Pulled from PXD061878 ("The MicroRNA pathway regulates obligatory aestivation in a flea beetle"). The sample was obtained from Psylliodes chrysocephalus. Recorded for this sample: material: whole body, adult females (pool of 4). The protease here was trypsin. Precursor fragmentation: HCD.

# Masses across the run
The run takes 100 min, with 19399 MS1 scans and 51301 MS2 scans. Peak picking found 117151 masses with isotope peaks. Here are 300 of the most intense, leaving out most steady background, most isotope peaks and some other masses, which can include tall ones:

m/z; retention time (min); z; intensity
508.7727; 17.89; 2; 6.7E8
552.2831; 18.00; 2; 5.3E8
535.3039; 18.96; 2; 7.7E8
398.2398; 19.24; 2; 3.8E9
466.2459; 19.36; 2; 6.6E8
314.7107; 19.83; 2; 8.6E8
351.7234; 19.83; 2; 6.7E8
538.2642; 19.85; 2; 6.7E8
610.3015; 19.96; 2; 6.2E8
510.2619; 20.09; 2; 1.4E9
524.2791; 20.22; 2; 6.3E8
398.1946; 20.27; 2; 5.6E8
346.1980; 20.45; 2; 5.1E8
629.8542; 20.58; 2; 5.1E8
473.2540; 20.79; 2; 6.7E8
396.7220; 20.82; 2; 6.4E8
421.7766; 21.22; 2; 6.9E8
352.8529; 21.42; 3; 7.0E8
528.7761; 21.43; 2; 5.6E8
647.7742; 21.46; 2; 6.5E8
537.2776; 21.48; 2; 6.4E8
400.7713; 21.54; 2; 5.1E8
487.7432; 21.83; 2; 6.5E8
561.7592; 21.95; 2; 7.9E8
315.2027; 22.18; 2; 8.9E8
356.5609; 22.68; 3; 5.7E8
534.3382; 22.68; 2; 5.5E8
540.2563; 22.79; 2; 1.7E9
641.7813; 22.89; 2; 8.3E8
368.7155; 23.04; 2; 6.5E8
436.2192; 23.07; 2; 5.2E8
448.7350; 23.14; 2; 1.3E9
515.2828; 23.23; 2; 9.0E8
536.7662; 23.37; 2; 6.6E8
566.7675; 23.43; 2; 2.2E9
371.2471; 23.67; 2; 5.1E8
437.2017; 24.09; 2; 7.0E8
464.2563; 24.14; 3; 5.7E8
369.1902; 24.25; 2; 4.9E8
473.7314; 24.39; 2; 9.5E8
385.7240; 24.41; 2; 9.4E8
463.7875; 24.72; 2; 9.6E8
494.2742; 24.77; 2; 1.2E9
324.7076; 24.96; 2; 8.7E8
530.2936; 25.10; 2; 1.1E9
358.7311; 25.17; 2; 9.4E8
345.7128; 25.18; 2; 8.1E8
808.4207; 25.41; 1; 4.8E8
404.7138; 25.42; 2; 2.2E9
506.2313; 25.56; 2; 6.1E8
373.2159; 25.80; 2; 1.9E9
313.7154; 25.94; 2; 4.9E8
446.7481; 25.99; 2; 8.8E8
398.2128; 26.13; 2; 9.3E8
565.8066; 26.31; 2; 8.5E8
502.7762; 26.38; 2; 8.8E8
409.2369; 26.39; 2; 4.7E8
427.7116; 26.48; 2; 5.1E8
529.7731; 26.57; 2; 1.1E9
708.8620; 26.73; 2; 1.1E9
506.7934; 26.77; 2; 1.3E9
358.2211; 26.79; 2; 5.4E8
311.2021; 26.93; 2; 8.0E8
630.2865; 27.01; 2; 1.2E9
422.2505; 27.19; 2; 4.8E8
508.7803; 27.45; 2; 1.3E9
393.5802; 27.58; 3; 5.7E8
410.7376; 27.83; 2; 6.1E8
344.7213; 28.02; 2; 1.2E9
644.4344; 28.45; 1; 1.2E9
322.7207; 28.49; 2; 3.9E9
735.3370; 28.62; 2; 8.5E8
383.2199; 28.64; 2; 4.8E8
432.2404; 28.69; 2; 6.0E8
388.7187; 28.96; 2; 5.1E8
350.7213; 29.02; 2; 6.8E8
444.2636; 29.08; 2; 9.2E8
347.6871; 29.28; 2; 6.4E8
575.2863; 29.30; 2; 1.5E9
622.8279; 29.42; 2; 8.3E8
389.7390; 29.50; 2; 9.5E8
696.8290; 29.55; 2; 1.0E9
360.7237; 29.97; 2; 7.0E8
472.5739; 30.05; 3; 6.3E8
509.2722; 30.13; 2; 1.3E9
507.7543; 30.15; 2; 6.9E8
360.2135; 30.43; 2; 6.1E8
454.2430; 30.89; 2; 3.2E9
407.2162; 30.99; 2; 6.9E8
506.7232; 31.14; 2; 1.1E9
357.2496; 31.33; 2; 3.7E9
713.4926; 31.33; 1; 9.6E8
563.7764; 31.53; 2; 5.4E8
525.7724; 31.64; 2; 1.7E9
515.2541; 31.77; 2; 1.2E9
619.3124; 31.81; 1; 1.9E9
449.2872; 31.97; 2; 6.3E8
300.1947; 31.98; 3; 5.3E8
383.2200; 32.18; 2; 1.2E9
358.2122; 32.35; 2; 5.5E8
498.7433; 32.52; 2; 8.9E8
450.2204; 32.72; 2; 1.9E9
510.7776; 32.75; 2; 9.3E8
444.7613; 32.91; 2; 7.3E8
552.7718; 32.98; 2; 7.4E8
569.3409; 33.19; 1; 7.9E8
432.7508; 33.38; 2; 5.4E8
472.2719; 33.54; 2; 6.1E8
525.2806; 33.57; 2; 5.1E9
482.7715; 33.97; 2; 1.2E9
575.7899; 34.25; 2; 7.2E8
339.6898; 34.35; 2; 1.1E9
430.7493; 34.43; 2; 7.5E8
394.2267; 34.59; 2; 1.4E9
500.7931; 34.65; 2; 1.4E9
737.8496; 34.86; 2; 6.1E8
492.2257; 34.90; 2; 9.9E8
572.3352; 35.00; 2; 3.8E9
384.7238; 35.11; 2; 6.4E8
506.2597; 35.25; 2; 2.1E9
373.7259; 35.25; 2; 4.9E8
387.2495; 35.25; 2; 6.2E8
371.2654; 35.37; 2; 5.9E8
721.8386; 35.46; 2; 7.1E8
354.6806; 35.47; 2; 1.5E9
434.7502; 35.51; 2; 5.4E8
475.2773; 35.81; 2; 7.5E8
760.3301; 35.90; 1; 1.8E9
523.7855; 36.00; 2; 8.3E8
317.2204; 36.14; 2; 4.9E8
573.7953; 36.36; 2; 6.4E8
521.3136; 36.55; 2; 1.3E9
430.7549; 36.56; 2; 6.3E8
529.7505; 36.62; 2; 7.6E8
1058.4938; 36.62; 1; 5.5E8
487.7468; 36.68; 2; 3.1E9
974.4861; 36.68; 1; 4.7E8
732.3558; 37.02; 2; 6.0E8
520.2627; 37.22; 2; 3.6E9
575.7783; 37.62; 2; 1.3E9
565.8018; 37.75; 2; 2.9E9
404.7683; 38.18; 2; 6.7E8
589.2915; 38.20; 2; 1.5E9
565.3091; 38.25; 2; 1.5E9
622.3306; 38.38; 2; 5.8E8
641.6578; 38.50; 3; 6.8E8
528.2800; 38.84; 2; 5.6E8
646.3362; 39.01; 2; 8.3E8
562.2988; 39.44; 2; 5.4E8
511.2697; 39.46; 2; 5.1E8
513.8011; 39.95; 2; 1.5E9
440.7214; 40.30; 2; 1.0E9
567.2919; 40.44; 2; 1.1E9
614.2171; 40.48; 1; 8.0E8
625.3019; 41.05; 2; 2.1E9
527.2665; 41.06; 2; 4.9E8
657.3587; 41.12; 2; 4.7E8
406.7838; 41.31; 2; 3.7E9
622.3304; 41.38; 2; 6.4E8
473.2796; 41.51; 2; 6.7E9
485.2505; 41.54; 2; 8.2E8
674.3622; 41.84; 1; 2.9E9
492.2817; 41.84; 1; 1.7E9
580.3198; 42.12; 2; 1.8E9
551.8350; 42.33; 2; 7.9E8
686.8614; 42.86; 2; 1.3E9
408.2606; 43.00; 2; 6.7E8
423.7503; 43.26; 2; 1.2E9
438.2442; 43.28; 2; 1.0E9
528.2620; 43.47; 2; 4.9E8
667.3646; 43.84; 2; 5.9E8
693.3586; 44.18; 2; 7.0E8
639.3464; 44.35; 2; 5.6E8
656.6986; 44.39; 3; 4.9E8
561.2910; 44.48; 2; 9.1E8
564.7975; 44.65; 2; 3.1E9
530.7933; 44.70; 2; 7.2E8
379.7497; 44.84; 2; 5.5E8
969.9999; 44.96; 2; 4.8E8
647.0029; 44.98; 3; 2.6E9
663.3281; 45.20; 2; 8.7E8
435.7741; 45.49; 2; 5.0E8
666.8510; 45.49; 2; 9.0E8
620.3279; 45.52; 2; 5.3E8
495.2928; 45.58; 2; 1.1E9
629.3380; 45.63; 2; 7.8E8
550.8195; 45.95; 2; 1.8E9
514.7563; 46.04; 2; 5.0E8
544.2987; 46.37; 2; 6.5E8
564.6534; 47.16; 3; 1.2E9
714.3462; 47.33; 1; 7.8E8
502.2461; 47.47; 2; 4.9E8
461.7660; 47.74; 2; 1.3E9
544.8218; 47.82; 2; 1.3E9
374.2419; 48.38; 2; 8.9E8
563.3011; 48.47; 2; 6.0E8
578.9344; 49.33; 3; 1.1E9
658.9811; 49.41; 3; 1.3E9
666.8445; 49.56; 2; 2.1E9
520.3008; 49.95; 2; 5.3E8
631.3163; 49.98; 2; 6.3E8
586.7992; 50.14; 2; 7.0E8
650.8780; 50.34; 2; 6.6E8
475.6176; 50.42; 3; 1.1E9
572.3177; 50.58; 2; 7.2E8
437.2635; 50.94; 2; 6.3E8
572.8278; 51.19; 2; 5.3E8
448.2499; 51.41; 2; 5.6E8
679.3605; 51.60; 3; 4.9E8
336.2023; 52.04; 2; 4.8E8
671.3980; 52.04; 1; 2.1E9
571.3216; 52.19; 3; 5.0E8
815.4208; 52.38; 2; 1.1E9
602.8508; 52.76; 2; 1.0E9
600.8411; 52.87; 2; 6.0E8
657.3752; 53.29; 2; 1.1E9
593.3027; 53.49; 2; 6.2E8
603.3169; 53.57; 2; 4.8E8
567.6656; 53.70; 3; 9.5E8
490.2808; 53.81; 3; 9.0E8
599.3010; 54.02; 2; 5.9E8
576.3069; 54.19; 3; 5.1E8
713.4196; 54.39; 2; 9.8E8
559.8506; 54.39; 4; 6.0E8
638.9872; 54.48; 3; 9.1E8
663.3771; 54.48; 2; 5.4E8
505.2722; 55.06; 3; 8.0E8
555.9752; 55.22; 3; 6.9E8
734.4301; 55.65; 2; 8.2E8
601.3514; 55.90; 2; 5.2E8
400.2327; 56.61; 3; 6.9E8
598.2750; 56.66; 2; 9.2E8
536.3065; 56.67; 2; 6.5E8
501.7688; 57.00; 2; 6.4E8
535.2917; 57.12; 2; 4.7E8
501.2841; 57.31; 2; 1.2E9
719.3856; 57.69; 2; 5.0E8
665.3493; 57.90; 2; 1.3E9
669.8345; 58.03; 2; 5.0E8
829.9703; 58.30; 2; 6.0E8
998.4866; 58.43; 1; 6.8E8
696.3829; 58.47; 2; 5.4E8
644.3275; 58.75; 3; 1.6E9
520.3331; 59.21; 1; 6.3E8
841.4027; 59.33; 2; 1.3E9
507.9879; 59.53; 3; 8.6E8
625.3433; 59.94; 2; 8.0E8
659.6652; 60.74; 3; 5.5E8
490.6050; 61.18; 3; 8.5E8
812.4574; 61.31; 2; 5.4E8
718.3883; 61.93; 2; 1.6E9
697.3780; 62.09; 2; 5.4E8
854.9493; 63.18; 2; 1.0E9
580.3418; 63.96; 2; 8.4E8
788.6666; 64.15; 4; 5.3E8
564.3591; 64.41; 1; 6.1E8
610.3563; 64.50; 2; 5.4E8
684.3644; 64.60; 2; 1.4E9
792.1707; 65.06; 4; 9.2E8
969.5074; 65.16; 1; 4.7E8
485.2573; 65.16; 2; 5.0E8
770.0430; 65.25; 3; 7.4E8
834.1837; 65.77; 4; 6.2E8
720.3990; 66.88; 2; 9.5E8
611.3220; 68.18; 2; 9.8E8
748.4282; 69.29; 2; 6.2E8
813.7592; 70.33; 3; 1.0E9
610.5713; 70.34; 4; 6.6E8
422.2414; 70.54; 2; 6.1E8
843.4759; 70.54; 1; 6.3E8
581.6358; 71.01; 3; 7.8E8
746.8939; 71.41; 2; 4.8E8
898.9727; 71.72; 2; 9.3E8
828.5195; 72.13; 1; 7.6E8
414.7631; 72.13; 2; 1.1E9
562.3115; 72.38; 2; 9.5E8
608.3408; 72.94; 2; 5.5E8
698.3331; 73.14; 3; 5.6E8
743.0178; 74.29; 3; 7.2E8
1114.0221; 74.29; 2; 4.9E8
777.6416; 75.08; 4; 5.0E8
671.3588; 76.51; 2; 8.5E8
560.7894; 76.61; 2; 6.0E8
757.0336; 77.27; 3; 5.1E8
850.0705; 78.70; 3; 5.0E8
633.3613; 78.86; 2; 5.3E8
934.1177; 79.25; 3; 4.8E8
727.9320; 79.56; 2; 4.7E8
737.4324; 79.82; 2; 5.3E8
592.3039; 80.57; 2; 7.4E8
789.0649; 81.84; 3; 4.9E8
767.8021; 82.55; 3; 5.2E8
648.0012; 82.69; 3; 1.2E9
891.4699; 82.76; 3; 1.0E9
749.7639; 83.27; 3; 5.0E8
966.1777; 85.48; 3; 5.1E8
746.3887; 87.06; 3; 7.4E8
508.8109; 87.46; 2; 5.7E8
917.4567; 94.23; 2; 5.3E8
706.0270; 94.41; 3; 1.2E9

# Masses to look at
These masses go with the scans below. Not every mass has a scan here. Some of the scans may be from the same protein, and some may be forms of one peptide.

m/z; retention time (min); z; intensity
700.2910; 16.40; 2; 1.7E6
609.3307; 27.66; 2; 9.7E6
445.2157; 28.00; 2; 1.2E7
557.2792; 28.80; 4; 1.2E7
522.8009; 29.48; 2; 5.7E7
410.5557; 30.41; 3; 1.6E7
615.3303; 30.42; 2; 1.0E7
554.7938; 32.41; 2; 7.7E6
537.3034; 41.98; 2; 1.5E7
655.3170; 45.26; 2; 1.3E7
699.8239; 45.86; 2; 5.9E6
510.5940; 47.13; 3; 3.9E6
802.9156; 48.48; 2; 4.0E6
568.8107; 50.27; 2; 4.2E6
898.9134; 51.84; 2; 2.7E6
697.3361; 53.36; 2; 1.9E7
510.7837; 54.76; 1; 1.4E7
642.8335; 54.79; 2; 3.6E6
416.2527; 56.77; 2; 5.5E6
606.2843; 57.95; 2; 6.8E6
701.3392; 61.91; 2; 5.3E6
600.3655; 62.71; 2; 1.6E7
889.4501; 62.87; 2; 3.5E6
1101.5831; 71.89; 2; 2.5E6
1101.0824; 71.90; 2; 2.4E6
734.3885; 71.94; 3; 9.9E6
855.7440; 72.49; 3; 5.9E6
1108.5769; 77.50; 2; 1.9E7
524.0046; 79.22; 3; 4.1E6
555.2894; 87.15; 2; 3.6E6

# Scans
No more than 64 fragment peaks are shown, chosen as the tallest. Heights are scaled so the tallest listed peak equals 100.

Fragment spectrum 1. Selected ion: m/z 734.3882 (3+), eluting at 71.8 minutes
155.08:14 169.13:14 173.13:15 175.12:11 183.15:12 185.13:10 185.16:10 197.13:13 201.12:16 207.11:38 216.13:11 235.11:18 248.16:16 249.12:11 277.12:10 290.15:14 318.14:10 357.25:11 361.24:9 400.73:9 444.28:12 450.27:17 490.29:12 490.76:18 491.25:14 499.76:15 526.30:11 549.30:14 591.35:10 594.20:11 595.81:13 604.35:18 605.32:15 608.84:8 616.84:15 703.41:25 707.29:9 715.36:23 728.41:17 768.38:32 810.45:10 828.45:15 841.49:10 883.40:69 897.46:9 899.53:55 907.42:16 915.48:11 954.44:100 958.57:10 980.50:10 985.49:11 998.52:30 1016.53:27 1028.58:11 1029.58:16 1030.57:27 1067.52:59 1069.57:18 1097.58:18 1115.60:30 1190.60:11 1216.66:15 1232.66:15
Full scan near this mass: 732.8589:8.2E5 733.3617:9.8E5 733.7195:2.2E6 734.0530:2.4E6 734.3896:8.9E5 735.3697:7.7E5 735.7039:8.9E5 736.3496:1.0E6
Peptide call: VMQNWLNVPGYPVVTVTQR (highly likely, 90%)
From: Aminopeptidase (PSYICH_LOCUS12118, A0A9P0D8E9)
Annotated peaks:
175.12 → y1
450.27 → y8^2
604.35 → y5
608.84 → y11^2
703.41 → y6
899.53 → y8
985.49 → b8
1216.66 → y11

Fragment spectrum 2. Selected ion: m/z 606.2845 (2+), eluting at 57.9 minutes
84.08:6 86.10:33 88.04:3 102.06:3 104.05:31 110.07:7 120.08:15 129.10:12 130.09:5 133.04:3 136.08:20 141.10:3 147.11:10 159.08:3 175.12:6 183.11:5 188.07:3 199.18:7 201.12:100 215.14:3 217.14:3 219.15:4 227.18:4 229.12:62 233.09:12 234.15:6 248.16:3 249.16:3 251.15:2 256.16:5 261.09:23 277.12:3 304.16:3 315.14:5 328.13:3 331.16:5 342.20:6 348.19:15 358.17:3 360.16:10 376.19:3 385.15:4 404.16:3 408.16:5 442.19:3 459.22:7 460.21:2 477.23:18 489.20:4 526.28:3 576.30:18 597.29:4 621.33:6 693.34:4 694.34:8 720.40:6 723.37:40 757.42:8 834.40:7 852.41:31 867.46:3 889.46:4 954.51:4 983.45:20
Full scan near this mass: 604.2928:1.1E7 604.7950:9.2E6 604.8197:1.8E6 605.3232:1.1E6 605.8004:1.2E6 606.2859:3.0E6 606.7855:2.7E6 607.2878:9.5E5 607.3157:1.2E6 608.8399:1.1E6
Peptide call: DLMEFVENSK (almost certain, 99%)
From: Choline transporter-like protein (PSYICH_LOCUS8985, A0A9P0CU11)
Annotated peaks:
84.08 → imm(K-NH3)
86.10 → imm(L/I)
88.04 → a1
102.06 → imm(E)
104.05 → imm(M)
120.08 → imm(F)
129.10 → y1-H2O
130.09 → y1-NH3
147.11 → y1
201.12 → a2
229.12 → b2
233.09 → int(ME-CO)
234.15 → y2
261.09 → int(ME)
277.12 → int(EF)
331.16 → y3-NH3
348.19 → y3
360.16 → b3
376.19 → int(EFV)
408.16 → int(MEF)
459.22 → y4-H2O
460.21 → y4-NH3
477.23 → y4
489.20 → b4
576.30 → y5
723.37 → y6
834.40 → y7-H2O
852.41 → y7
983.45 → y8

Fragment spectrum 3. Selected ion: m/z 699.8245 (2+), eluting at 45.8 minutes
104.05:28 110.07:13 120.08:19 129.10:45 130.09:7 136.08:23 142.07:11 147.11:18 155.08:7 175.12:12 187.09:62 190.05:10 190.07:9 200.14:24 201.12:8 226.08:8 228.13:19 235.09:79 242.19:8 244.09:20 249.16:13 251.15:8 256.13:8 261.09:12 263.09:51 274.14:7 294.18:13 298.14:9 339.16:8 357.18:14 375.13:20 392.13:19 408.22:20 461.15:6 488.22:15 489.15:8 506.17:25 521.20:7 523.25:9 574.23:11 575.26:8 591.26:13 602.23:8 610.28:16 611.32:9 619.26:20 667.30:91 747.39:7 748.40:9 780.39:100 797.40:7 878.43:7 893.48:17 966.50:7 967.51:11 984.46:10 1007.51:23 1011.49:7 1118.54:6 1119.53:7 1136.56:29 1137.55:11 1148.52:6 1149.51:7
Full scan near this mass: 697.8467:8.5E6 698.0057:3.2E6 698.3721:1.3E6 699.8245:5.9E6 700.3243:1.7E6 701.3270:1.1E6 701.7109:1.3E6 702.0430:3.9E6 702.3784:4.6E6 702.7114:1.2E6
Peptide call: MMENIIGSDNFK (almost certain, 99%)
From: Aminopeptidase (PSYICH_LOCUS12118, A0A9P0D8E9)
Annotated peaks:
104.05 → imm(M)
120.08 → imm(F)
129.10 → y1-H2O
130.09 → y1-NH3
147.11 → y1
200.14 → int(NI-CO)
226.08 → int(EN-H2O)
228.13 → int(NI)
235.09 → a2
244.09 → int(EN)
261.09 → int(ME)
263.09 → b2
294.18 → y2
339.16 → int(ENI-H2O)
357.18 → int(ENI)
375.13 → int(MEN)
392.13 → b3
408.22 → y3
488.22 → int(MENI)
489.15 → b4-NH3
506.17 → b4
523.25 → y4
591.26 → a5
602.23 → b5-NH3
610.28 → y5
619.26 → b5
667.30 → y6
780.39 → y7
893.48 → y8
1007.51 → y9
1118.54 → y10-H2O
1119.53 → y10-NH3
1136.56 → y10

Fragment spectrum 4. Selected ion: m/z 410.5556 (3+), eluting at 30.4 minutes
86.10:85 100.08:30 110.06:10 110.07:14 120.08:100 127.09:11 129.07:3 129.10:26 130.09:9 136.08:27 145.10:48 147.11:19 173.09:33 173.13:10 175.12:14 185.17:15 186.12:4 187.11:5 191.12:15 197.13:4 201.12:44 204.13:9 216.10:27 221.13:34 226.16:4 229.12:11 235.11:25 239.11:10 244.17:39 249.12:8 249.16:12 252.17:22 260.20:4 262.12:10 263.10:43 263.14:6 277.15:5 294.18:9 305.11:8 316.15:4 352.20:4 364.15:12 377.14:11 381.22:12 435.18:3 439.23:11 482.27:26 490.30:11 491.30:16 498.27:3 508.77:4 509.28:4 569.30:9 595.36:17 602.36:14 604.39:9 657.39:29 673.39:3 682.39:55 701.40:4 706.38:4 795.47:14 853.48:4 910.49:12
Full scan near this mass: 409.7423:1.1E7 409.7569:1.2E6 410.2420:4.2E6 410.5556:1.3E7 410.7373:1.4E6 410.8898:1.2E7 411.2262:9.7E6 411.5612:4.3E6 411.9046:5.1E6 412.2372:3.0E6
Peptide call: ATFDISITHPK (almost certain, 99%)
From: Aminopeptidase (PSYICH_LOCUS12118, A0A9P0D8E9)
Annotated peaks:
86.10 → imm(L/I)
110.07 → imm(H)
120.08 → imm(F)
129.10 → y1-H2O
130.09 → y1-NH3
145.10 → a2
147.11 → y1
173.09 → b2
173.13 → int(IS-CO)
191.12 → y3^2
201.12 → int(IS)
221.13 → int(TF-CO)
226.16 → y2-H2O
229.12 → int(DI)
235.11 → int(FD-CO)
239.11 → int(TH)
244.17 → y2
249.12 → int(TF)
263.10 → int(FD)
316.15 → int(DIS)
352.20 → int(ITH)
364.15 → int(TFD)
381.22 → y3
435.18 → b4
439.23 → int(SITH)
482.27 → y4
595.36 → y5
682.39 → y6
795.47 → y7
910.49 → y8

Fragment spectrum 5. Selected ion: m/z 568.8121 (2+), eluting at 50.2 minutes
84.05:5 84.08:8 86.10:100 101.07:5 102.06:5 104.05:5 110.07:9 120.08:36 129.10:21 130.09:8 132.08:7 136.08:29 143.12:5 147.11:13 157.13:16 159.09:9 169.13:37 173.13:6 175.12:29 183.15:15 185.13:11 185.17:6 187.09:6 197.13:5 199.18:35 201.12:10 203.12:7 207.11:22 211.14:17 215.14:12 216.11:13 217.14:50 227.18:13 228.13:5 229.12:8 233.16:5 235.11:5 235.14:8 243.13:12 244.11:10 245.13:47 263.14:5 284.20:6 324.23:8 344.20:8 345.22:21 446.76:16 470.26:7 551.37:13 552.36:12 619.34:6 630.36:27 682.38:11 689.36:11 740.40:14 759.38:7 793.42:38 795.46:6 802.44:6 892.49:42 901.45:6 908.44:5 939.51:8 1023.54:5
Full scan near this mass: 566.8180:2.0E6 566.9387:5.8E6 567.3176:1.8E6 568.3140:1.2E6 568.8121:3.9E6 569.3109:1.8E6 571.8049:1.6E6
Peptide call: LMVYGIDGIR (almost certain, 99%)
From: Glucose-methanol-choline oxidoreductase N-terminal domain-containing protein (PSYICH_LOCUS2984, A0A9P0CIF5)
Annotated peaks:
86.10 → imm(L/I)
104.05 → imm(M)
136.08 → imm(Y)
175.12 → y1
201.12 → int(ID-CO)
217.14 → a2
229.12 → int(ID)
235.14 → int(VY-CO)
245.13 → b2
263.14 → int(VY)
344.20 → b3
345.22 → y3
630.36 → y6
793.42 → y7
892.49 → y8

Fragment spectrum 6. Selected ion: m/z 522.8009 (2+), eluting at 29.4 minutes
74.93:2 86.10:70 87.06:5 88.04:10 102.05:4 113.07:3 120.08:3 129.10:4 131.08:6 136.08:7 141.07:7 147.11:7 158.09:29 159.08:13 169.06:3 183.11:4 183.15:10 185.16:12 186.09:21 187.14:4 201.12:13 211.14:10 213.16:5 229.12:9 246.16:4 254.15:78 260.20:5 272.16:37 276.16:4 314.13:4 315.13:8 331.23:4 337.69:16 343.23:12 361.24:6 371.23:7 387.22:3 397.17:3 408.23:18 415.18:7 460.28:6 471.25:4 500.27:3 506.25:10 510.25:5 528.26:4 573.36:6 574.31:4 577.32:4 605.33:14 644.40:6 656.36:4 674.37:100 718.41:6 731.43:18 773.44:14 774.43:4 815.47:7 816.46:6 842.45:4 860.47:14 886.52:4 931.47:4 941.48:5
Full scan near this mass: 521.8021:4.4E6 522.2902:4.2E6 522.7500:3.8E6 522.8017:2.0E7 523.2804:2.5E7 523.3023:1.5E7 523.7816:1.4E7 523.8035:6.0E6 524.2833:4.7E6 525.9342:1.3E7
Peptide call: SAILTDTPVK (less likely, 30%); something unlisted (more likely than not, 70%)
From: Uncharacterized protein (PSYICH_LOCUS8039, A0A9P0CZF0), if the peptide is right
Annotated peaks:
86.10 → imm(L/I)
88.04 → imm(D)
129.10 → y1-H2O
131.08 → a2
141.07 → b2-H2O
147.11 → y1
159.08 → b2
254.15 → b3-H2O
272.16 → b3
314.13 → int(DTP)
343.23 → y3
387.22 → y7^2
415.18 → int(TDTP)
773.44 → y7
886.52 → y8
Looks chimeric with: NAESAIEALK [z=2] - b2 186.09, y2 260.20, b3 315.13, y3 331.23, y4 460.28, y5 573.36, y6 644.40, y7 731.43, y8 860.47

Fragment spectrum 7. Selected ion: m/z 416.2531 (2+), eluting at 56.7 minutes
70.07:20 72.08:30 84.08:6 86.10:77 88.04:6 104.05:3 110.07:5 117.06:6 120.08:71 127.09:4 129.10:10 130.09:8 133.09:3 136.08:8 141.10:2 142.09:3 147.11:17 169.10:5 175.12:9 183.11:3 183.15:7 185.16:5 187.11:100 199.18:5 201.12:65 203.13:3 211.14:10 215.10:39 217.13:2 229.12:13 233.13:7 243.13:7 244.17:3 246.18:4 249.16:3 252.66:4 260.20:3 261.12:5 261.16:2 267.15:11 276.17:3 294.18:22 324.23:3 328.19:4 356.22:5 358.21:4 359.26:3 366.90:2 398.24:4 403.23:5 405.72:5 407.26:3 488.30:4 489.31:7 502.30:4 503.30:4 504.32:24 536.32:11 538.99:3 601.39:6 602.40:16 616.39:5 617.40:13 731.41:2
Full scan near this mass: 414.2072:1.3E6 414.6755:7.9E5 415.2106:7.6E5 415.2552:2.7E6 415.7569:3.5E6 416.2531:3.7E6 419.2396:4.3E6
Peptide call: DVLPIFK (almost certain, 98%)
From: Glucose-methanol-choline oxidoreductase N-terminal domain-containing protein (PSYICH_LOCUS2984, A0A9P0CIF5)
Annotated peaks:
70.07 → imm(P)
72.08 → imm(V)
84.08 → imm(K-NH3)
86.10 → imm(L/I)
88.04 → a1
120.08 → imm(F)
129.10 → y1-H2O
130.09 → y1-NH3
147.11 → y1
183.15 → int(LP-CO)
187.11 → a2
211.14 → int(LP)
215.10 → b2
252.66 → y4^2
276.17 → y2-H2O
294.18 → y2
324.23 → int(LPI)
328.19 → b3
358.21 → int(PIF)
407.26 → y3
504.32 → y4
617.40 → y5

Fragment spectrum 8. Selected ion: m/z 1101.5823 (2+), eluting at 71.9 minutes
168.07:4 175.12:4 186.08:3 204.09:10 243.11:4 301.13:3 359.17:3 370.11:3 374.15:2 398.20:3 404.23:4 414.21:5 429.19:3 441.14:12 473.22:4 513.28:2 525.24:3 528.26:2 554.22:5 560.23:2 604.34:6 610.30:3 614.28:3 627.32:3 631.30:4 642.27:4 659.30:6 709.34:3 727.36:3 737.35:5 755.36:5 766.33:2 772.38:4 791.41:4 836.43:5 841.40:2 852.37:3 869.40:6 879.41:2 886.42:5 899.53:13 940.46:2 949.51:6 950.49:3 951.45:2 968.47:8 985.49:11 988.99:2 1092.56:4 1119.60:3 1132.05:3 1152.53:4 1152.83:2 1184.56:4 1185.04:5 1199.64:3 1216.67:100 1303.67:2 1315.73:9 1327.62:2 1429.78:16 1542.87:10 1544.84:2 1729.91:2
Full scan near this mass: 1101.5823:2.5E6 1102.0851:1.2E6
Peptide call: VMQNWLNVPGYPVVTVTQR at M+1 (almost certain, 99%)
From: Aminopeptidase (PSYICH_LOCUS12118, A0A9P0D8E9)
Annotated peaks:
175.12 → y1
243.11 → int(QN)
301.13 → int(NW)
359.17 → b3
374.15 → int(MQN)
404.23 → y3
414.21 → int(NWL)
429.19 → int(QNW)
473.22 → b4
513.28 → int(WLNV)
528.26 → int(NWLN)
560.23 → int(MQNW)
604.34 → y5
631.30 → a5
642.27 → b5-NH3
659.30 → b5
755.36 → b6-NH3
772.38 → b6
869.40 → b7-NH3
886.42 → b7
899.53 → y8
968.47 → b8-NH3
985.49 → b8
1092.56 → prec-NH3^2
1119.60 → y10
1199.64 → y11-NH3
1216.67 → y11
1315.73 → y12
1429.78 → y13
1542.87 → y14

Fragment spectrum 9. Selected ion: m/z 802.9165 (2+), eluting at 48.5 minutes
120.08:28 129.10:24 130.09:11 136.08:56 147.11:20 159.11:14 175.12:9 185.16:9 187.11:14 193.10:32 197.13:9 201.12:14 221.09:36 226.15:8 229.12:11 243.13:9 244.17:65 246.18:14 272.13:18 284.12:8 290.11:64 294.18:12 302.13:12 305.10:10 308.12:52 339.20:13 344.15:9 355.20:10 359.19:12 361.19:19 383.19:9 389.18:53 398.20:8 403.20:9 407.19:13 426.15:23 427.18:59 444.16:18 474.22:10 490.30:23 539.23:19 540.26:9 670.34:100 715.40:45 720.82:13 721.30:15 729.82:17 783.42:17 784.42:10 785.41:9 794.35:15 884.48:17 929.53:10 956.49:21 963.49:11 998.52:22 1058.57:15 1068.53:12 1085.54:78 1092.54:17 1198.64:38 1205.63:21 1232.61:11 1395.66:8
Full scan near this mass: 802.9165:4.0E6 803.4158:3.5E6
Peptide call: GYSVLSNTLPVDDPK (highly likely, 90%)
From: Aminopeptidase (PSYICH_LOCUS12118, A0A9P0D8E9)
Annotated peaks:
129.10 → y1-H2O
130.09 → y1-NH3
136.08 → imm(Y)
147.11 → y1
159.11 → int(SV-CO)
187.11 → int(SV)
193.10 → a2
197.13 → int(PV)
201.12 → int(LS)
221.09 → b2
226.15 → y2-H2O
244.17 → y2
290.11 → b3-H2O
308.12 → b3
359.19 → y3
389.18 → b4-H2O
407.19 → b4
427.18 → int(PVDD)
474.22 → y4
670.34 → y6
783.42 → y7
998.52 → y9
1068.53 → y10-NH3
1085.54 → y10
1198.64 → y11
Looks chimeric with: VGDFNESTYYFEGNTGHPVFK [z=3] - b3 272.13, y2 294.18, y4 490.30, y9 956.49, y11 1232.61, y12 1395.66

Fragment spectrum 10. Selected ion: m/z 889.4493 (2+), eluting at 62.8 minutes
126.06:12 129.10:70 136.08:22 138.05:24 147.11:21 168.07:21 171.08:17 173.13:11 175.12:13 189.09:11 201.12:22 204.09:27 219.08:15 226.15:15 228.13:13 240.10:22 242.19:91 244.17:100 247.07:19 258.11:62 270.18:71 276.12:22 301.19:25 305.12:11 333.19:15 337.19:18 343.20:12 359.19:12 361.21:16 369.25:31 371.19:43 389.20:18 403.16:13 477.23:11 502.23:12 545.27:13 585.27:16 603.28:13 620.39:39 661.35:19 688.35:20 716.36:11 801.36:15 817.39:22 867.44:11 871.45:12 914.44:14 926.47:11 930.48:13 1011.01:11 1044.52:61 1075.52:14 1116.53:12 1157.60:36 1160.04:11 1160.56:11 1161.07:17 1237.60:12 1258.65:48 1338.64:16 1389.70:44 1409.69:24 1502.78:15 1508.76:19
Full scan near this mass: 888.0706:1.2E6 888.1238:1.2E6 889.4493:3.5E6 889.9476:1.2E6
Peptide call: TSSIMTINLESELDPK (almost certain, 99%)
From: Aminopeptidase (PSYICH_LOCUS12118, A0A9P0D8E9)
Annotated peaks:
129.10 → y1-H2O
147.11 → y1
171.08 → b2-H2O
173.13 → int(SI-CO)
189.09 → b2
201.12 → int(SI)
226.15 → y2-H2O
228.13 → int(IN)
244.17 → y2
258.11 → b3-H2O
276.12 → b3
359.19 → y3
361.21 → a4
371.19 → b4-H2O
389.20 → b4
502.23 → b5-H2O
603.28 → b6-H2O
688.35 → y6
817.39 → y7
930.48 → y8
1044.52 → y9
1157.60 → y10
1258.65 → y11
1389.70 → y12
1502.78 → y13

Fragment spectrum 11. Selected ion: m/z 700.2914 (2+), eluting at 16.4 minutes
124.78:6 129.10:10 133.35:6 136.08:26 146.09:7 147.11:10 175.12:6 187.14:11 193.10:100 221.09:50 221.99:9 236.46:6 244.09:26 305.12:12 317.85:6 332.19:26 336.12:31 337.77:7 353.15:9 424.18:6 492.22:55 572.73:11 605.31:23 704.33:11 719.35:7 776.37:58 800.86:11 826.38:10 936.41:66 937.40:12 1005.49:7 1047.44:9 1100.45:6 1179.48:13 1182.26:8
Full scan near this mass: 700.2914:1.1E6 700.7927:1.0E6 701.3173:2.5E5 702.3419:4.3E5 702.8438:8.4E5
Peptide call: GYDQC(cam)GNIC(cam)GQK (almost certain, 99%)
From: Choline transporter-like protein (PSYICH_LOCUS8985, A0A9P0CU11)
Annotated peaks:
129.10 → y1-H2O
136.08 → imm(Y)
147.11 → y1
193.10 → a2
221.09 → b2
244.09 → int(DQ)
332.19 → y3
336.12 → b3
492.22 → y4
605.31 → y5
719.35 → y6
776.37 → y7
936.41 → y8
1047.44 → y9-NH3
1179.48 → y10

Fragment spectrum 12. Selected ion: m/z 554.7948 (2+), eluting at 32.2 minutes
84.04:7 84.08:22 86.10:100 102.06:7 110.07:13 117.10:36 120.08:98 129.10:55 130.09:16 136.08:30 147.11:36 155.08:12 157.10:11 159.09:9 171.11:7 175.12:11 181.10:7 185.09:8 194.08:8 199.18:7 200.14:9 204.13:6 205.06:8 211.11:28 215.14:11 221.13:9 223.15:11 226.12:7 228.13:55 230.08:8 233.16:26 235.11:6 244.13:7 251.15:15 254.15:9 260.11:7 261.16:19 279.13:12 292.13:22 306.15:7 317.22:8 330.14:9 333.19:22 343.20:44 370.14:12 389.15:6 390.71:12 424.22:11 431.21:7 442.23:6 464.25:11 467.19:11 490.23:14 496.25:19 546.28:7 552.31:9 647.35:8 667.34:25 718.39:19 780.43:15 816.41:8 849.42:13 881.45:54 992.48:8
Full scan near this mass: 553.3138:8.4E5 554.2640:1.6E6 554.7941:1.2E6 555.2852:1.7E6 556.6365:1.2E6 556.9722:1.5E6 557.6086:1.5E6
Peptide call: VQYANSLWK (almost certain, 99%)
From: Aminopeptidase (PSYICH_LOCUS12118, A0A9P0D8E9)
Annotated peaks:
84.04 → imm(Q-NH3)
84.08 → imm(K-NH3)
86.10 → imm(L/I)
129.10 → y1-H2O
130.09 → y1-NH3
136.08 → imm(Y)
147.11 → y1
159.09 → imm(W)
200.14 → a2
211.11 → b2-NH3
228.13 → b2
333.19 → y2
496.25 → y8-H2O^2
546.28 → prec-NH3^2
647.35 → y5
718.39 → y6
881.45 → y7
992.48 → y8-NH3

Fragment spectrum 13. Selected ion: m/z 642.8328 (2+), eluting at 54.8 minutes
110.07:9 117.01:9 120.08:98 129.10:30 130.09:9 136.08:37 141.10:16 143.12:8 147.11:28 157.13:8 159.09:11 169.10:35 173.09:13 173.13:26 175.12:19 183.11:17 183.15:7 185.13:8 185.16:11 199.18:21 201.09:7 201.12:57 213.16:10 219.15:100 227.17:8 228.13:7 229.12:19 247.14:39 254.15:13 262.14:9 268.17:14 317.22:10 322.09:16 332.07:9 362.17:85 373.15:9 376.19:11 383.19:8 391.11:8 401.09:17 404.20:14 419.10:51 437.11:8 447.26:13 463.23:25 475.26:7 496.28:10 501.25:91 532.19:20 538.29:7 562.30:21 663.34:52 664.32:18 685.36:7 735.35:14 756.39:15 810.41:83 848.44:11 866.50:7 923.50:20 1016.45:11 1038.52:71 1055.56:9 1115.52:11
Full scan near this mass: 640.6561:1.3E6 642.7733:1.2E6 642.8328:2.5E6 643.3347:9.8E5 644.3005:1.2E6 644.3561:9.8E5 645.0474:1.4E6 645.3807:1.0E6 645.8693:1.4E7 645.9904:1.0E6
Peptide call: FVDIFTVSSNR (almost certain, 99%)
From: Major facilitator superfamily (MFS) profile domain-containing protein (PSYICH_LOCUS3642, A0A9P0G9D2)
Annotated peaks:
120.08 → imm(F)
173.13 → int(TV-CO)
175.12 → y1
183.11 → int(TV-H2O)
201.12 → int(TV)
219.15 → a2
229.12 → int(DI)
247.14 → b2
362.17 → b3
376.19 → y3
447.26 → a4
463.23 → y4
475.26 → b4
562.30 → y5
663.34 → y6
810.41 → y7
923.50 → y8
1038.52 → y9

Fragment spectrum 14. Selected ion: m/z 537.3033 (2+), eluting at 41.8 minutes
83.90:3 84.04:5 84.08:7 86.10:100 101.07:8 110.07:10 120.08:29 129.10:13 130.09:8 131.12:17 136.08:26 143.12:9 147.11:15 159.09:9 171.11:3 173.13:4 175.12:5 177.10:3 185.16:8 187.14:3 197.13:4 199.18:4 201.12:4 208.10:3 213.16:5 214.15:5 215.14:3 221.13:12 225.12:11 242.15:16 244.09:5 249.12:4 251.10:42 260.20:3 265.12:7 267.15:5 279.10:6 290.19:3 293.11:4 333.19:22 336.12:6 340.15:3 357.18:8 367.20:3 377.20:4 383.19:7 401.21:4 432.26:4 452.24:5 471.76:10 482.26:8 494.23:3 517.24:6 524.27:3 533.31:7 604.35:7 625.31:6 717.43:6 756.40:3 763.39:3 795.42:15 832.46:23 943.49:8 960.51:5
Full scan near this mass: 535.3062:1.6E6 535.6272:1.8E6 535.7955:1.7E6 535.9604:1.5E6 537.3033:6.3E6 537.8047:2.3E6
Peptide call: IQDLATVWK (almost certain, 99%)
From: Aminopeptidase (PSYICH_LOCUS12118, A0A9P0D8E9)
Annotated peaks:
84.04 → imm(Q-NH3)
84.08 → imm(K-NH3)
86.10 → imm(L/I)
101.07 → imm(Q)
129.10 → y1-H2O
130.09 → y1-NH3
147.11 → y1
159.09 → imm(W)
173.13 → int(TV-CO)
201.12 → int(TV)
214.15 → a2
225.12 → b2-NH3
242.15 → b2
244.09 → int(QD)
333.19 → y2
340.15 → b3-NH3
357.18 → b3
432.26 → y3
471.76 → y8-H2O^2
524.27 → b5-NH3
533.31 → y4
604.35 → y5
717.43 → y6
832.46 → y7
943.49 → y8-NH3
960.51 → y8

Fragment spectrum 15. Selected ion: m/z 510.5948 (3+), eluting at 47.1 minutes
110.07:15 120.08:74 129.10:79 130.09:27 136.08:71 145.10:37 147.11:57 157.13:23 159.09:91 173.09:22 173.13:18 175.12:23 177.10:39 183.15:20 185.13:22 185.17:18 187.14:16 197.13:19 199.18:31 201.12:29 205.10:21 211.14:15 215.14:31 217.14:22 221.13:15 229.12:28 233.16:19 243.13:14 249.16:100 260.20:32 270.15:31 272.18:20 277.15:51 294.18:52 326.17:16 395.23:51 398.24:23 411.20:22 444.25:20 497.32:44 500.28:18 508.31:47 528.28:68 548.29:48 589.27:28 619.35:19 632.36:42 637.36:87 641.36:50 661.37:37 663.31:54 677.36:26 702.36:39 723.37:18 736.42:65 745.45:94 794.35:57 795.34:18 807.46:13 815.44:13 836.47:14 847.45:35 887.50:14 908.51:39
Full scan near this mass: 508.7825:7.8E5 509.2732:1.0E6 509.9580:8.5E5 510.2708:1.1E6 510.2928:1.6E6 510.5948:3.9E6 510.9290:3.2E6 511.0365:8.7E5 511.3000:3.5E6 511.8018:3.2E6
Peptide call: KNTFDGMVEITFK (almost certain, 99%)
From: Aminopeptidase (PSYICH_LOCUS12118, A0A9P0D8E9)
Annotated peaks:
120.08 → imm(F)
129.10 → y1-H2O
130.09 → y1-NH3
147.11 → y1
277.15 → y2-NH3
294.18 → y2
395.23 → y3
508.31 → y4
619.35 → y5-H2O
637.36 → y5
663.31 → b6
736.42 → y6
794.35 → b7

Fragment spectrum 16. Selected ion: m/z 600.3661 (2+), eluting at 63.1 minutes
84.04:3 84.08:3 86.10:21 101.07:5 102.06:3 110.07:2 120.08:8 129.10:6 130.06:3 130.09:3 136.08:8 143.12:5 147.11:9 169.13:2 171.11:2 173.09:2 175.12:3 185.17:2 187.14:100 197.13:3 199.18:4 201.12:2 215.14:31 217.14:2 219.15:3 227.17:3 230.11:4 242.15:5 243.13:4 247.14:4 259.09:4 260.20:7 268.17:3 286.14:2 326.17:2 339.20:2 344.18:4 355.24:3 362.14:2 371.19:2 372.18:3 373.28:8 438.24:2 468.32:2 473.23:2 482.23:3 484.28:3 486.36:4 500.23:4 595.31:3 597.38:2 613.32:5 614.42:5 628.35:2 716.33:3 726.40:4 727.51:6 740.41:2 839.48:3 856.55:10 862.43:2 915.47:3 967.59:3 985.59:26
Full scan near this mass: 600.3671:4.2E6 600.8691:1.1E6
Peptide call: TLEEIQILLK (almost certain, 99%)
From: Major facilitator superfamily (MFS) profile domain-containing protein (PSYICH_LOCUS3642, A0A9P0G9D2)
Annotated peaks:
84.04 → imm(E-H2O)
84.08 → imm(K-NH3)
86.10 → imm(L/I)
101.07 → imm(Q)
102.06 → imm(E)
129.10 → y1-H2O
130.09 → y1-NH3
147.11 → y1
187.14 → a2
197.13 → b2-H2O
199.18 → int(IL-CO)
215.14 → b2
227.17 → int(IL)
242.15 → int(IQ)
243.13 → int(LE)
259.09 → int(EE)
260.20 → y2
326.17 → b3-H2O
344.18 → b3
355.24 → int(IQI)
371.19 → int(EIQ)
372.18 → int(LEE)
373.28 → y3
468.32 → int(IQIL)
473.23 → b4
486.36 → y4
500.23 → int(EEIQ)
614.42 → y5
727.51 → y6
856.55 → y7
967.59 → y8-H2O
985.59 → y8

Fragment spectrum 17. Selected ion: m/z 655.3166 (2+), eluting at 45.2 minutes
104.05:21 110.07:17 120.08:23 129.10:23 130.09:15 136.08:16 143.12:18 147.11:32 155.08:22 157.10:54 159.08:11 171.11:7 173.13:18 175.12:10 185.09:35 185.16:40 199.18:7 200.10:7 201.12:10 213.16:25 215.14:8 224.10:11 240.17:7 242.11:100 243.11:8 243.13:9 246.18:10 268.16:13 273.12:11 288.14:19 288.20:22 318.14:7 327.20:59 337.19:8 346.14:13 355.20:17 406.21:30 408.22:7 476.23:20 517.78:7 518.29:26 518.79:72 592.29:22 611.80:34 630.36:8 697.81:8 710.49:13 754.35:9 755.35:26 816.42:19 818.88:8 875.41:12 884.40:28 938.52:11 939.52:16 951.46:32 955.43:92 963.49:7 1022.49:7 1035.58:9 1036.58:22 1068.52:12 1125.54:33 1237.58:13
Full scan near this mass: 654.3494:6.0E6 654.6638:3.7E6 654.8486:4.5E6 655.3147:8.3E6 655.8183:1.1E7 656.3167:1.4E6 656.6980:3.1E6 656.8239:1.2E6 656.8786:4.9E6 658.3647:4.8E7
Peptide call: VGMAPNSDMFLK (highly likely, 90%)
From: Importin N-terminal domain-containing protein (PSYICH_LOCUS298, A0A9P0CII1)
Annotated peaks:
104.05 → imm(M)
120.08 → imm(F)
129.10 → a2
130.09 → y1-NH3
147.11 → y1
157.10 → b2
288.14 → b3
476.23 → y8^2
951.46 → y8
1022.49 → y9

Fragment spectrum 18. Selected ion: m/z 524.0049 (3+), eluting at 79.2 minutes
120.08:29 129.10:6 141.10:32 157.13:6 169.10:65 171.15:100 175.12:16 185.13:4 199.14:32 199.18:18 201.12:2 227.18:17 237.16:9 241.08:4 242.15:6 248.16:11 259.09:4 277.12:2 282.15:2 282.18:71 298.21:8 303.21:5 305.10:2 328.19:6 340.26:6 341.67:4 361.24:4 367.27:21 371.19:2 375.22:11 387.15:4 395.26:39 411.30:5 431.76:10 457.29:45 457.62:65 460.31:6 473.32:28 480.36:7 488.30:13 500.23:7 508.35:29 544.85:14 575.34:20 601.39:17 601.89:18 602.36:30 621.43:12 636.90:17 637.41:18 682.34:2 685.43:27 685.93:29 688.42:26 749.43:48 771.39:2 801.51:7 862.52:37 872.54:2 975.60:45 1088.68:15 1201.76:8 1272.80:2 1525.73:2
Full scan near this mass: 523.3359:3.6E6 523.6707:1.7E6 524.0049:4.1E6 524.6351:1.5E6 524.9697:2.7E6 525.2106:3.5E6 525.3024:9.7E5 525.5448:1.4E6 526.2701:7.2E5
Peptide call: no peptide assigned
Part of the spectrum fits: IQEELSAIIDVITK [z=3] - b2 242.15, y2 248.16, y3 361.24, b3 371.19, y4 460.31, b4 500.23, y5 575.34, y6 688.42, b7 771.39, y7 801.51, y8 872.54

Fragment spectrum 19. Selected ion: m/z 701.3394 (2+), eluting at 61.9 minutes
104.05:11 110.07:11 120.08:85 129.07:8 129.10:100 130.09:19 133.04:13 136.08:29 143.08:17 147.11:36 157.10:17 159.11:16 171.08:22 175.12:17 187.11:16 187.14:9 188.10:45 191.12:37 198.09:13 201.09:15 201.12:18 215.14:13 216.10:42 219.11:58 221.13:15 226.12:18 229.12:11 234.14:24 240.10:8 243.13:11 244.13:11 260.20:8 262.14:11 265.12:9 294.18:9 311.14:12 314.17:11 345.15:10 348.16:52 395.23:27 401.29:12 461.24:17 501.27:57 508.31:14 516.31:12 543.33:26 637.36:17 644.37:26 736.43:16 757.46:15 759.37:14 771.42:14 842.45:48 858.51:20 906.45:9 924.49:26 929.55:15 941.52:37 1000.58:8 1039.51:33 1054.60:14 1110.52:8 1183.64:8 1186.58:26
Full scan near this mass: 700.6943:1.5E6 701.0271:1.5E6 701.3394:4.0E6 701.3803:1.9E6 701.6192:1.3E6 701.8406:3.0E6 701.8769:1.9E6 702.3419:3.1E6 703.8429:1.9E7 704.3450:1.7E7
Compared with scan 15, the neutral mass is about 128.10 Da lighter. The peaks in common include scan 15's y1, y2, y3, y4, y5 and y6.
Peptide call: NTFDGMVEITFK (almost certain, 99%)
From: Aminopeptidase (PSYICH_LOCUS12118, A0A9P0D8E9)
Annotated peaks:
104.05 → imm(M)
120.08 → imm(F)
129.10 → y1-H2O
130.09 → y1-NH3
147.11 → y1
188.10 → a2
198.09 → b2-H2O
216.10 → b2
294.18 → y2
345.15 → b3-H2O
395.23 → y3
508.31 → y4
637.36 → y5
736.43 → y6
924.49 → y8
1039.51 → y9
1186.58 → y10
Looks chimeric with: FAELVANNPWLK [z=2] - b2 219.11, y2 260.20, b3 348.16, b4 461.24, y4 543.33, y6 771.42, y7 842.45, y8 941.52, y9 1054.60, y10 1183.64

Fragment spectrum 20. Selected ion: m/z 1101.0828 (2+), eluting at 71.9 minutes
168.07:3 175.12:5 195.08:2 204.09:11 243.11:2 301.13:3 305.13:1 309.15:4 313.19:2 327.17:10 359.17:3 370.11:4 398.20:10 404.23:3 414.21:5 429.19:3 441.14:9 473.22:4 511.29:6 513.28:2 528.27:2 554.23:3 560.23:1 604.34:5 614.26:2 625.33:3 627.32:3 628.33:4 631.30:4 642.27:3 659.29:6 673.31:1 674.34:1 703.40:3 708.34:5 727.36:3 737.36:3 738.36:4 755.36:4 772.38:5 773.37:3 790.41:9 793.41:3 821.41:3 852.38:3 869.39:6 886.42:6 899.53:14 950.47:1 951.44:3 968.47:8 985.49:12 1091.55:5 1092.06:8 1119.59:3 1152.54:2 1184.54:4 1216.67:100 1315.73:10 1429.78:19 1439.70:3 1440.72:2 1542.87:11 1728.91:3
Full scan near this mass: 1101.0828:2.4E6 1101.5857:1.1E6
The same neutral mass as scan 1, at another charge and at about the same time. The peaks in common include scan 1's b8, y1, y5, y6, y8 and y11.
Peptide call: VMQNWLNVPGYPVVTVTQR (almost certain, 99%)
From: Aminopeptidase (PSYICH_LOCUS12118, A0A9P0D8E9)
Annotated peaks:
175.12 → y1
243.11 → int(QN)
301.13 → int(NW)
359.17 → b3
404.23 → y3
414.21 → int(NWL)
429.19 → int(QNW)
473.22 → b4
513.28 → int(WLNV)
560.23 → int(MQNW)
604.34 → y5
631.30 → a5
642.27 → b5-NH3
659.29 → b5
703.40 → y6
755.36 → b6-NH3
772.38 → b6
869.39 → b7-NH3
886.42 → b7
899.53 → y8
968.47 → b8-NH3
985.49 → b8
1216.67 → y11
1315.73 → y12
1429.78 → y13
1542.87 → y14

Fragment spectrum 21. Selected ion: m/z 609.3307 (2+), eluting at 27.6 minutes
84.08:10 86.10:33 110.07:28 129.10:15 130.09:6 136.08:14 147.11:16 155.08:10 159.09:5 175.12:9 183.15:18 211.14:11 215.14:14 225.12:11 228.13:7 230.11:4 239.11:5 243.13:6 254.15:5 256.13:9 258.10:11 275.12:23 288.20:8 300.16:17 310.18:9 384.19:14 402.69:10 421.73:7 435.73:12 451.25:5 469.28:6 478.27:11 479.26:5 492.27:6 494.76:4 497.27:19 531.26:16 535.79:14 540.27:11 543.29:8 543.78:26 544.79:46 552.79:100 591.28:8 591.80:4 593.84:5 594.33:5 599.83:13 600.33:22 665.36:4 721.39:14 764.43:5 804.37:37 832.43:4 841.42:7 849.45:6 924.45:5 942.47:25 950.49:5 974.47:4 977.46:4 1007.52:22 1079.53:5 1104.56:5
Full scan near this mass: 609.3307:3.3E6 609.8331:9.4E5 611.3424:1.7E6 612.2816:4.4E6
Peptide call: LPGTQIPSNYK (almost certain, 99%)
From: Aminopeptidase (PSYICH_LOCUS12118, A0A9P0D8E9)
Annotated peaks:
84.08 → imm(K-NH3)
86.10 → imm(L/I)
129.10 → y1-H2O
130.09 → y1-NH3
136.08 → imm(Y)
147.11 → y1
155.08 → int(PG)
183.15 → a2
211.14 → b2
230.11 → int(TQ)
256.13 → int(PGT)
310.18 → y2
384.19 → int(PGTQ)
469.28 → a5
479.26 → b5-H2O
497.27 → b5
543.78 → y10-H2O^2
552.79 → y10^2
600.33 → prec-H2O^2
721.39 → y6
832.43 → y7-NH3
849.45 → y7
950.49 → y8
1007.52 → y9
1104.56 → y10

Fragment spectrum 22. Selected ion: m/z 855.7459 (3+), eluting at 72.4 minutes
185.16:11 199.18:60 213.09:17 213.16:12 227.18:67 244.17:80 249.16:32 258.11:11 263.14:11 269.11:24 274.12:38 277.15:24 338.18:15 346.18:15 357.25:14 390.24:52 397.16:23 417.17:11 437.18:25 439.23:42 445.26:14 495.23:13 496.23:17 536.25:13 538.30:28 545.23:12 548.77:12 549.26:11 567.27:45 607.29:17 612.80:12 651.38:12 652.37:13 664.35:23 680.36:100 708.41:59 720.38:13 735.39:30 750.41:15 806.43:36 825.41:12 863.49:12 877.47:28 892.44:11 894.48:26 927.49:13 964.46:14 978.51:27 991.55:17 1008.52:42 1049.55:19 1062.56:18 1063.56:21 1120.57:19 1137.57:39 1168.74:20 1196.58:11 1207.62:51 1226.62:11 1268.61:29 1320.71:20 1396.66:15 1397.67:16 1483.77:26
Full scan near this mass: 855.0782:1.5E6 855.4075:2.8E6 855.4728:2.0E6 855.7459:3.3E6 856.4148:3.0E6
Peptide call: MHQVAIPDFGAGAMENWGLVTYR at M+2 (almost certain, 99%)
From: Aminopeptidase (PSYICH_LOCUS12118, A0A9P0D8E9)
Annotated peaks:
269.11 → b2
338.18 → y2
397.16 → b3
439.23 → y3
496.23 → b4
538.30 → y4
545.23 → int(PDFGAG)
548.77 → b10^2
549.26 → b5-H2O
567.27 → b5
612.80 → b12^2
651.38 → y5
680.36 → b6
708.41 → y6
877.47 → y7-NH3
892.44 → b8
894.48 → y7
1008.52 → y8
1137.57 → y9
1268.61 → y10
1396.66 → y12
1397.67 → y12 isotope

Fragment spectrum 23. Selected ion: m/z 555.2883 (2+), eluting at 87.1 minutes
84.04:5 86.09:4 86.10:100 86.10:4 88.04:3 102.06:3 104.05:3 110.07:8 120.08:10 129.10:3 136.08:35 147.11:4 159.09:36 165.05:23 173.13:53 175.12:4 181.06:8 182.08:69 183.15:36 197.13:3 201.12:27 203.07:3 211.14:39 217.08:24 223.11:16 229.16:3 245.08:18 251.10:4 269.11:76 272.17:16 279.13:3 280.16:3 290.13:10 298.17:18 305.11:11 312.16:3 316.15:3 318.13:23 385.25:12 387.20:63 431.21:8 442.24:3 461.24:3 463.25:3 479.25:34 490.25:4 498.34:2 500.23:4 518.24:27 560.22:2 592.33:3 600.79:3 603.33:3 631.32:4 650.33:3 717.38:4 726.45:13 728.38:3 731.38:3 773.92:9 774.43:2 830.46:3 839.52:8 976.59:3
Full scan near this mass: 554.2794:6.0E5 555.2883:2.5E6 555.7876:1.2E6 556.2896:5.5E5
Peptide call: SIWMIPISY (almost certain, 99%)
From: Aminopeptidase (PSYICH_LOCUS12118, A0A9P0D8E9)
Annotated peaks:
86.10 → imm(L/I)
104.05 → imm(M)
136.08 → imm(Y)
159.09 → imm(W)
173.13 → a2
182.08 → y1
183.15 → int(IP-CO)
201.12 → b2
211.14 → int(IP)
251.10 → y2-H2O
269.11 → y2
280.16 → int(PIS-H2O)
290.13 → int(WM-CO)
298.17 → int(PIS)
318.13 → int(WM)
387.20 → b3
431.21 → int(IWM)
461.24 → y4-H2O
479.25 → y4
490.25 → a4
500.23 → b4-H2O
518.24 → b4
592.33 → y5
631.32 → b5
728.38 → b6

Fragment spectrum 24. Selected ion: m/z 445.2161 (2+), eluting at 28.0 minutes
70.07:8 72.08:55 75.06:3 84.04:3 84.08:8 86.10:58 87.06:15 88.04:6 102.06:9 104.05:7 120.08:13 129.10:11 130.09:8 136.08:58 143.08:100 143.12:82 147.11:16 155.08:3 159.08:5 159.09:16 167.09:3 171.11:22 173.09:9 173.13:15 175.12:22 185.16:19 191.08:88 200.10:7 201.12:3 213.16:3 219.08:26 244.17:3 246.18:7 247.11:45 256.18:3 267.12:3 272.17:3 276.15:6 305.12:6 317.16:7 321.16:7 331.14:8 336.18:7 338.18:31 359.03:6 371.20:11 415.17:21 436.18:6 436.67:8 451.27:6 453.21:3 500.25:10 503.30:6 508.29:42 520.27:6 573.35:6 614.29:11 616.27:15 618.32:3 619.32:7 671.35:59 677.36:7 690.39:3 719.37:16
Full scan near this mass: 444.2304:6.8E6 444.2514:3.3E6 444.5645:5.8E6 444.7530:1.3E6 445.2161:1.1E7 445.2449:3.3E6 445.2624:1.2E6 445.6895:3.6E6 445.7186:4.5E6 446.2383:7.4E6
Peptide call: SMYGLYR (almost certain, 99%)
From: Aminopeptidase (PSYICH_LOCUS12118, A0A9P0D8E9)
Annotated peaks:
86.10 → imm(L/I)
104.05 → imm(M)
136.08 → imm(Y)
175.12 → y1
191.08 → a2
219.08 → b2
321.16 → y2-NH3
336.18 → y5^2
338.18 → y2
451.27 → y3
508.29 → y4
671.35 → y5

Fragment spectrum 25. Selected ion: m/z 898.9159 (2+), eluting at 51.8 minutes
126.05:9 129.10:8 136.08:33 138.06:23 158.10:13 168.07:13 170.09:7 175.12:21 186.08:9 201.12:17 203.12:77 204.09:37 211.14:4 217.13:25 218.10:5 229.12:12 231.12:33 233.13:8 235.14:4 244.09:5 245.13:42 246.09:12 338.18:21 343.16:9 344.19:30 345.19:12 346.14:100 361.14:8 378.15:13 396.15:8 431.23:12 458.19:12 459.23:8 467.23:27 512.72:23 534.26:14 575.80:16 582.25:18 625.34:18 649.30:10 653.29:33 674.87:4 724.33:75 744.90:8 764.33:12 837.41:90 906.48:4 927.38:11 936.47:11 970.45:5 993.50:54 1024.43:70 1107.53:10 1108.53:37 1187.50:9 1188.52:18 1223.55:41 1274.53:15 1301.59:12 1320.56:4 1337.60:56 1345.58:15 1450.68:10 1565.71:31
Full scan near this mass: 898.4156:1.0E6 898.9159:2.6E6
Peptide call: MTYVLSMSYTGNVDSK at M+1 (about even, 60%); something unlisted (about even, 40%)
From: Aminopeptidase (PSYICH_LOCUS12118, A0A9P0D8E9), if the peptide is right
Annotated peaks:
129.10 → y1-H2O
136.08 → imm(Y)
378.15 → b3-H2O
396.15 → b3
970.45 → y9
1188.52 → y11
1301.59 → y12

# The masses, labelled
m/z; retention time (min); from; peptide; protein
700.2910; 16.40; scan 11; GYDQC(cam)GNIC(cam)GQK; Choline transporter-like protein (A0A9P0CU11)
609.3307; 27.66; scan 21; LPGTQIPSNYK; Aminopeptidase (A0A9P0D8E9)
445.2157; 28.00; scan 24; SMYGLYR; Aminopeptidase (A0A9P0D8E9)
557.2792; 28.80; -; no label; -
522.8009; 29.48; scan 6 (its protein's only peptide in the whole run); SAILTDTPVK (only a guess); Uncharacterized protein (A0A9P0CZF0), if the peptide is right (rests on one peptide)
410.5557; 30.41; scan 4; ATFDISITHPK; Aminopeptidase (A0A9P0D8E9)
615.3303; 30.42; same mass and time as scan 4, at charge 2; ATFDISITHPK; Aminopeptidase (A0A9P0D8E9)
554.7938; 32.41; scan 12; VQYANSLWK; Aminopeptidase (A0A9P0D8E9)
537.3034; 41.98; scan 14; IQDLATVWK; Aminopeptidase (A0A9P0D8E9)
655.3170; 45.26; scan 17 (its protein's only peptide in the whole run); VGMAPNSDMFLK; Importin N-terminal domain-containing protein (A0A9P0CII1) (rests on one peptide)
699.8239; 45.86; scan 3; MMENIIGSDNFK; Aminopeptidase (A0A9P0D8E9)
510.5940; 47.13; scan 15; KNTFDGMVEITFK; Aminopeptidase (A0A9P0D8E9)
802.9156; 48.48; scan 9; GYSVLSNTLPVDDPK; Aminopeptidase (A0A9P0D8E9)
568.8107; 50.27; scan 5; LMVYGIDGIR; Glucose-methanol-choline oxidoreductase N-terminal domain-containing protein (A0A9P0CIF5)
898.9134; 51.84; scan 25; MTYVLSMSYTGNVDSK at M+1 (uncertain); Aminopeptidase (A0A9P0D8E9), if the peptide is right
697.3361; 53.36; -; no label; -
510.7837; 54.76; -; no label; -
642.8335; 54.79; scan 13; FVDIFTVSSNR; Major facilitator superfamily (MFS) profile domain-containing protein (A0A9P0G9D2)
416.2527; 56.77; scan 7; DVLPIFK; Glucose-methanol-choline oxidoreductase N-terminal domain-containing protein (A0A9P0CIF5)
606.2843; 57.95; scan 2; DLMEFVENSK; Choline transporter-like protein (A0A9P0CU11)
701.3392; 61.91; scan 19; NTFDGMVEITFK; Aminopeptidase (A0A9P0D8E9)
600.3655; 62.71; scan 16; TLEEIQILLK; Major facilitator superfamily (MFS) profile domain-containing protein (A0A9P0G9D2)
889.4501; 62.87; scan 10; TSSIMTINLESELDPK; Aminopeptidase (A0A9P0D8E9)
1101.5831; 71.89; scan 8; VMQNWLNVPGYPVVTVTQR at M+1; Aminopeptidase (A0A9P0D8E9)
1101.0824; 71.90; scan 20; VMQNWLNVPGYPVVTVTQR; Aminopeptidase (A0A9P0D8E9)
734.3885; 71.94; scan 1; VMQNWLNVPGYPVVTVTQR; Aminopeptidase (A0A9P0D8E9)
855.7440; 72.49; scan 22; MHQVAIPDFGAGAMENWGLVTYR at M+2; Aminopeptidase (A0A9P0D8E9)
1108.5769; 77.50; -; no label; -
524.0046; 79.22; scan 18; no label; -
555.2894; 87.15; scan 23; SIWMIPISY; Aminopeptidase (A0A9P0D8E9)

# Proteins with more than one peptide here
- Scans 1, 3, 4, 8, 9, 10, 12, 14, 15, 19, 20, 21, 22, 23 and 24: 13 peptides of Aminopeptidase (PSYICH_LOCUS12118, A0A9P0D8E9). These scans cover residues 36-46, 60-72, 116-131, 148-154, 191-216, 301-323, 445-456, 498-516, 538-546, 593-601 and 812-820 of its 952 residues. Scan 25 may belong here too.
- Scans 2 and 11: 2 peptides of Choline transporter-like protein (PSYICH_LOCUS8985, A0A9P0CU11). These scans cover residues 74-85 and 582-591 of its 598 residues.
- Scans 5 and 7: 2 peptides of Glucose-methanol-choline oxidoreductase N-terminal domain-containing protein (PSYICH_LOCUS2984, A0A9P0CIF5). These scans cover residues 175-181 and 570-579 of its 664 residues.
- Scans 13 and 16: 2 peptides of Major facilitator superfamily (MFS) profile domain-containing protein (PSYICH_LOCUS3642, A0A9P0G9D2). These scans cover residues 241-251 and 447-456 of its 469 residues.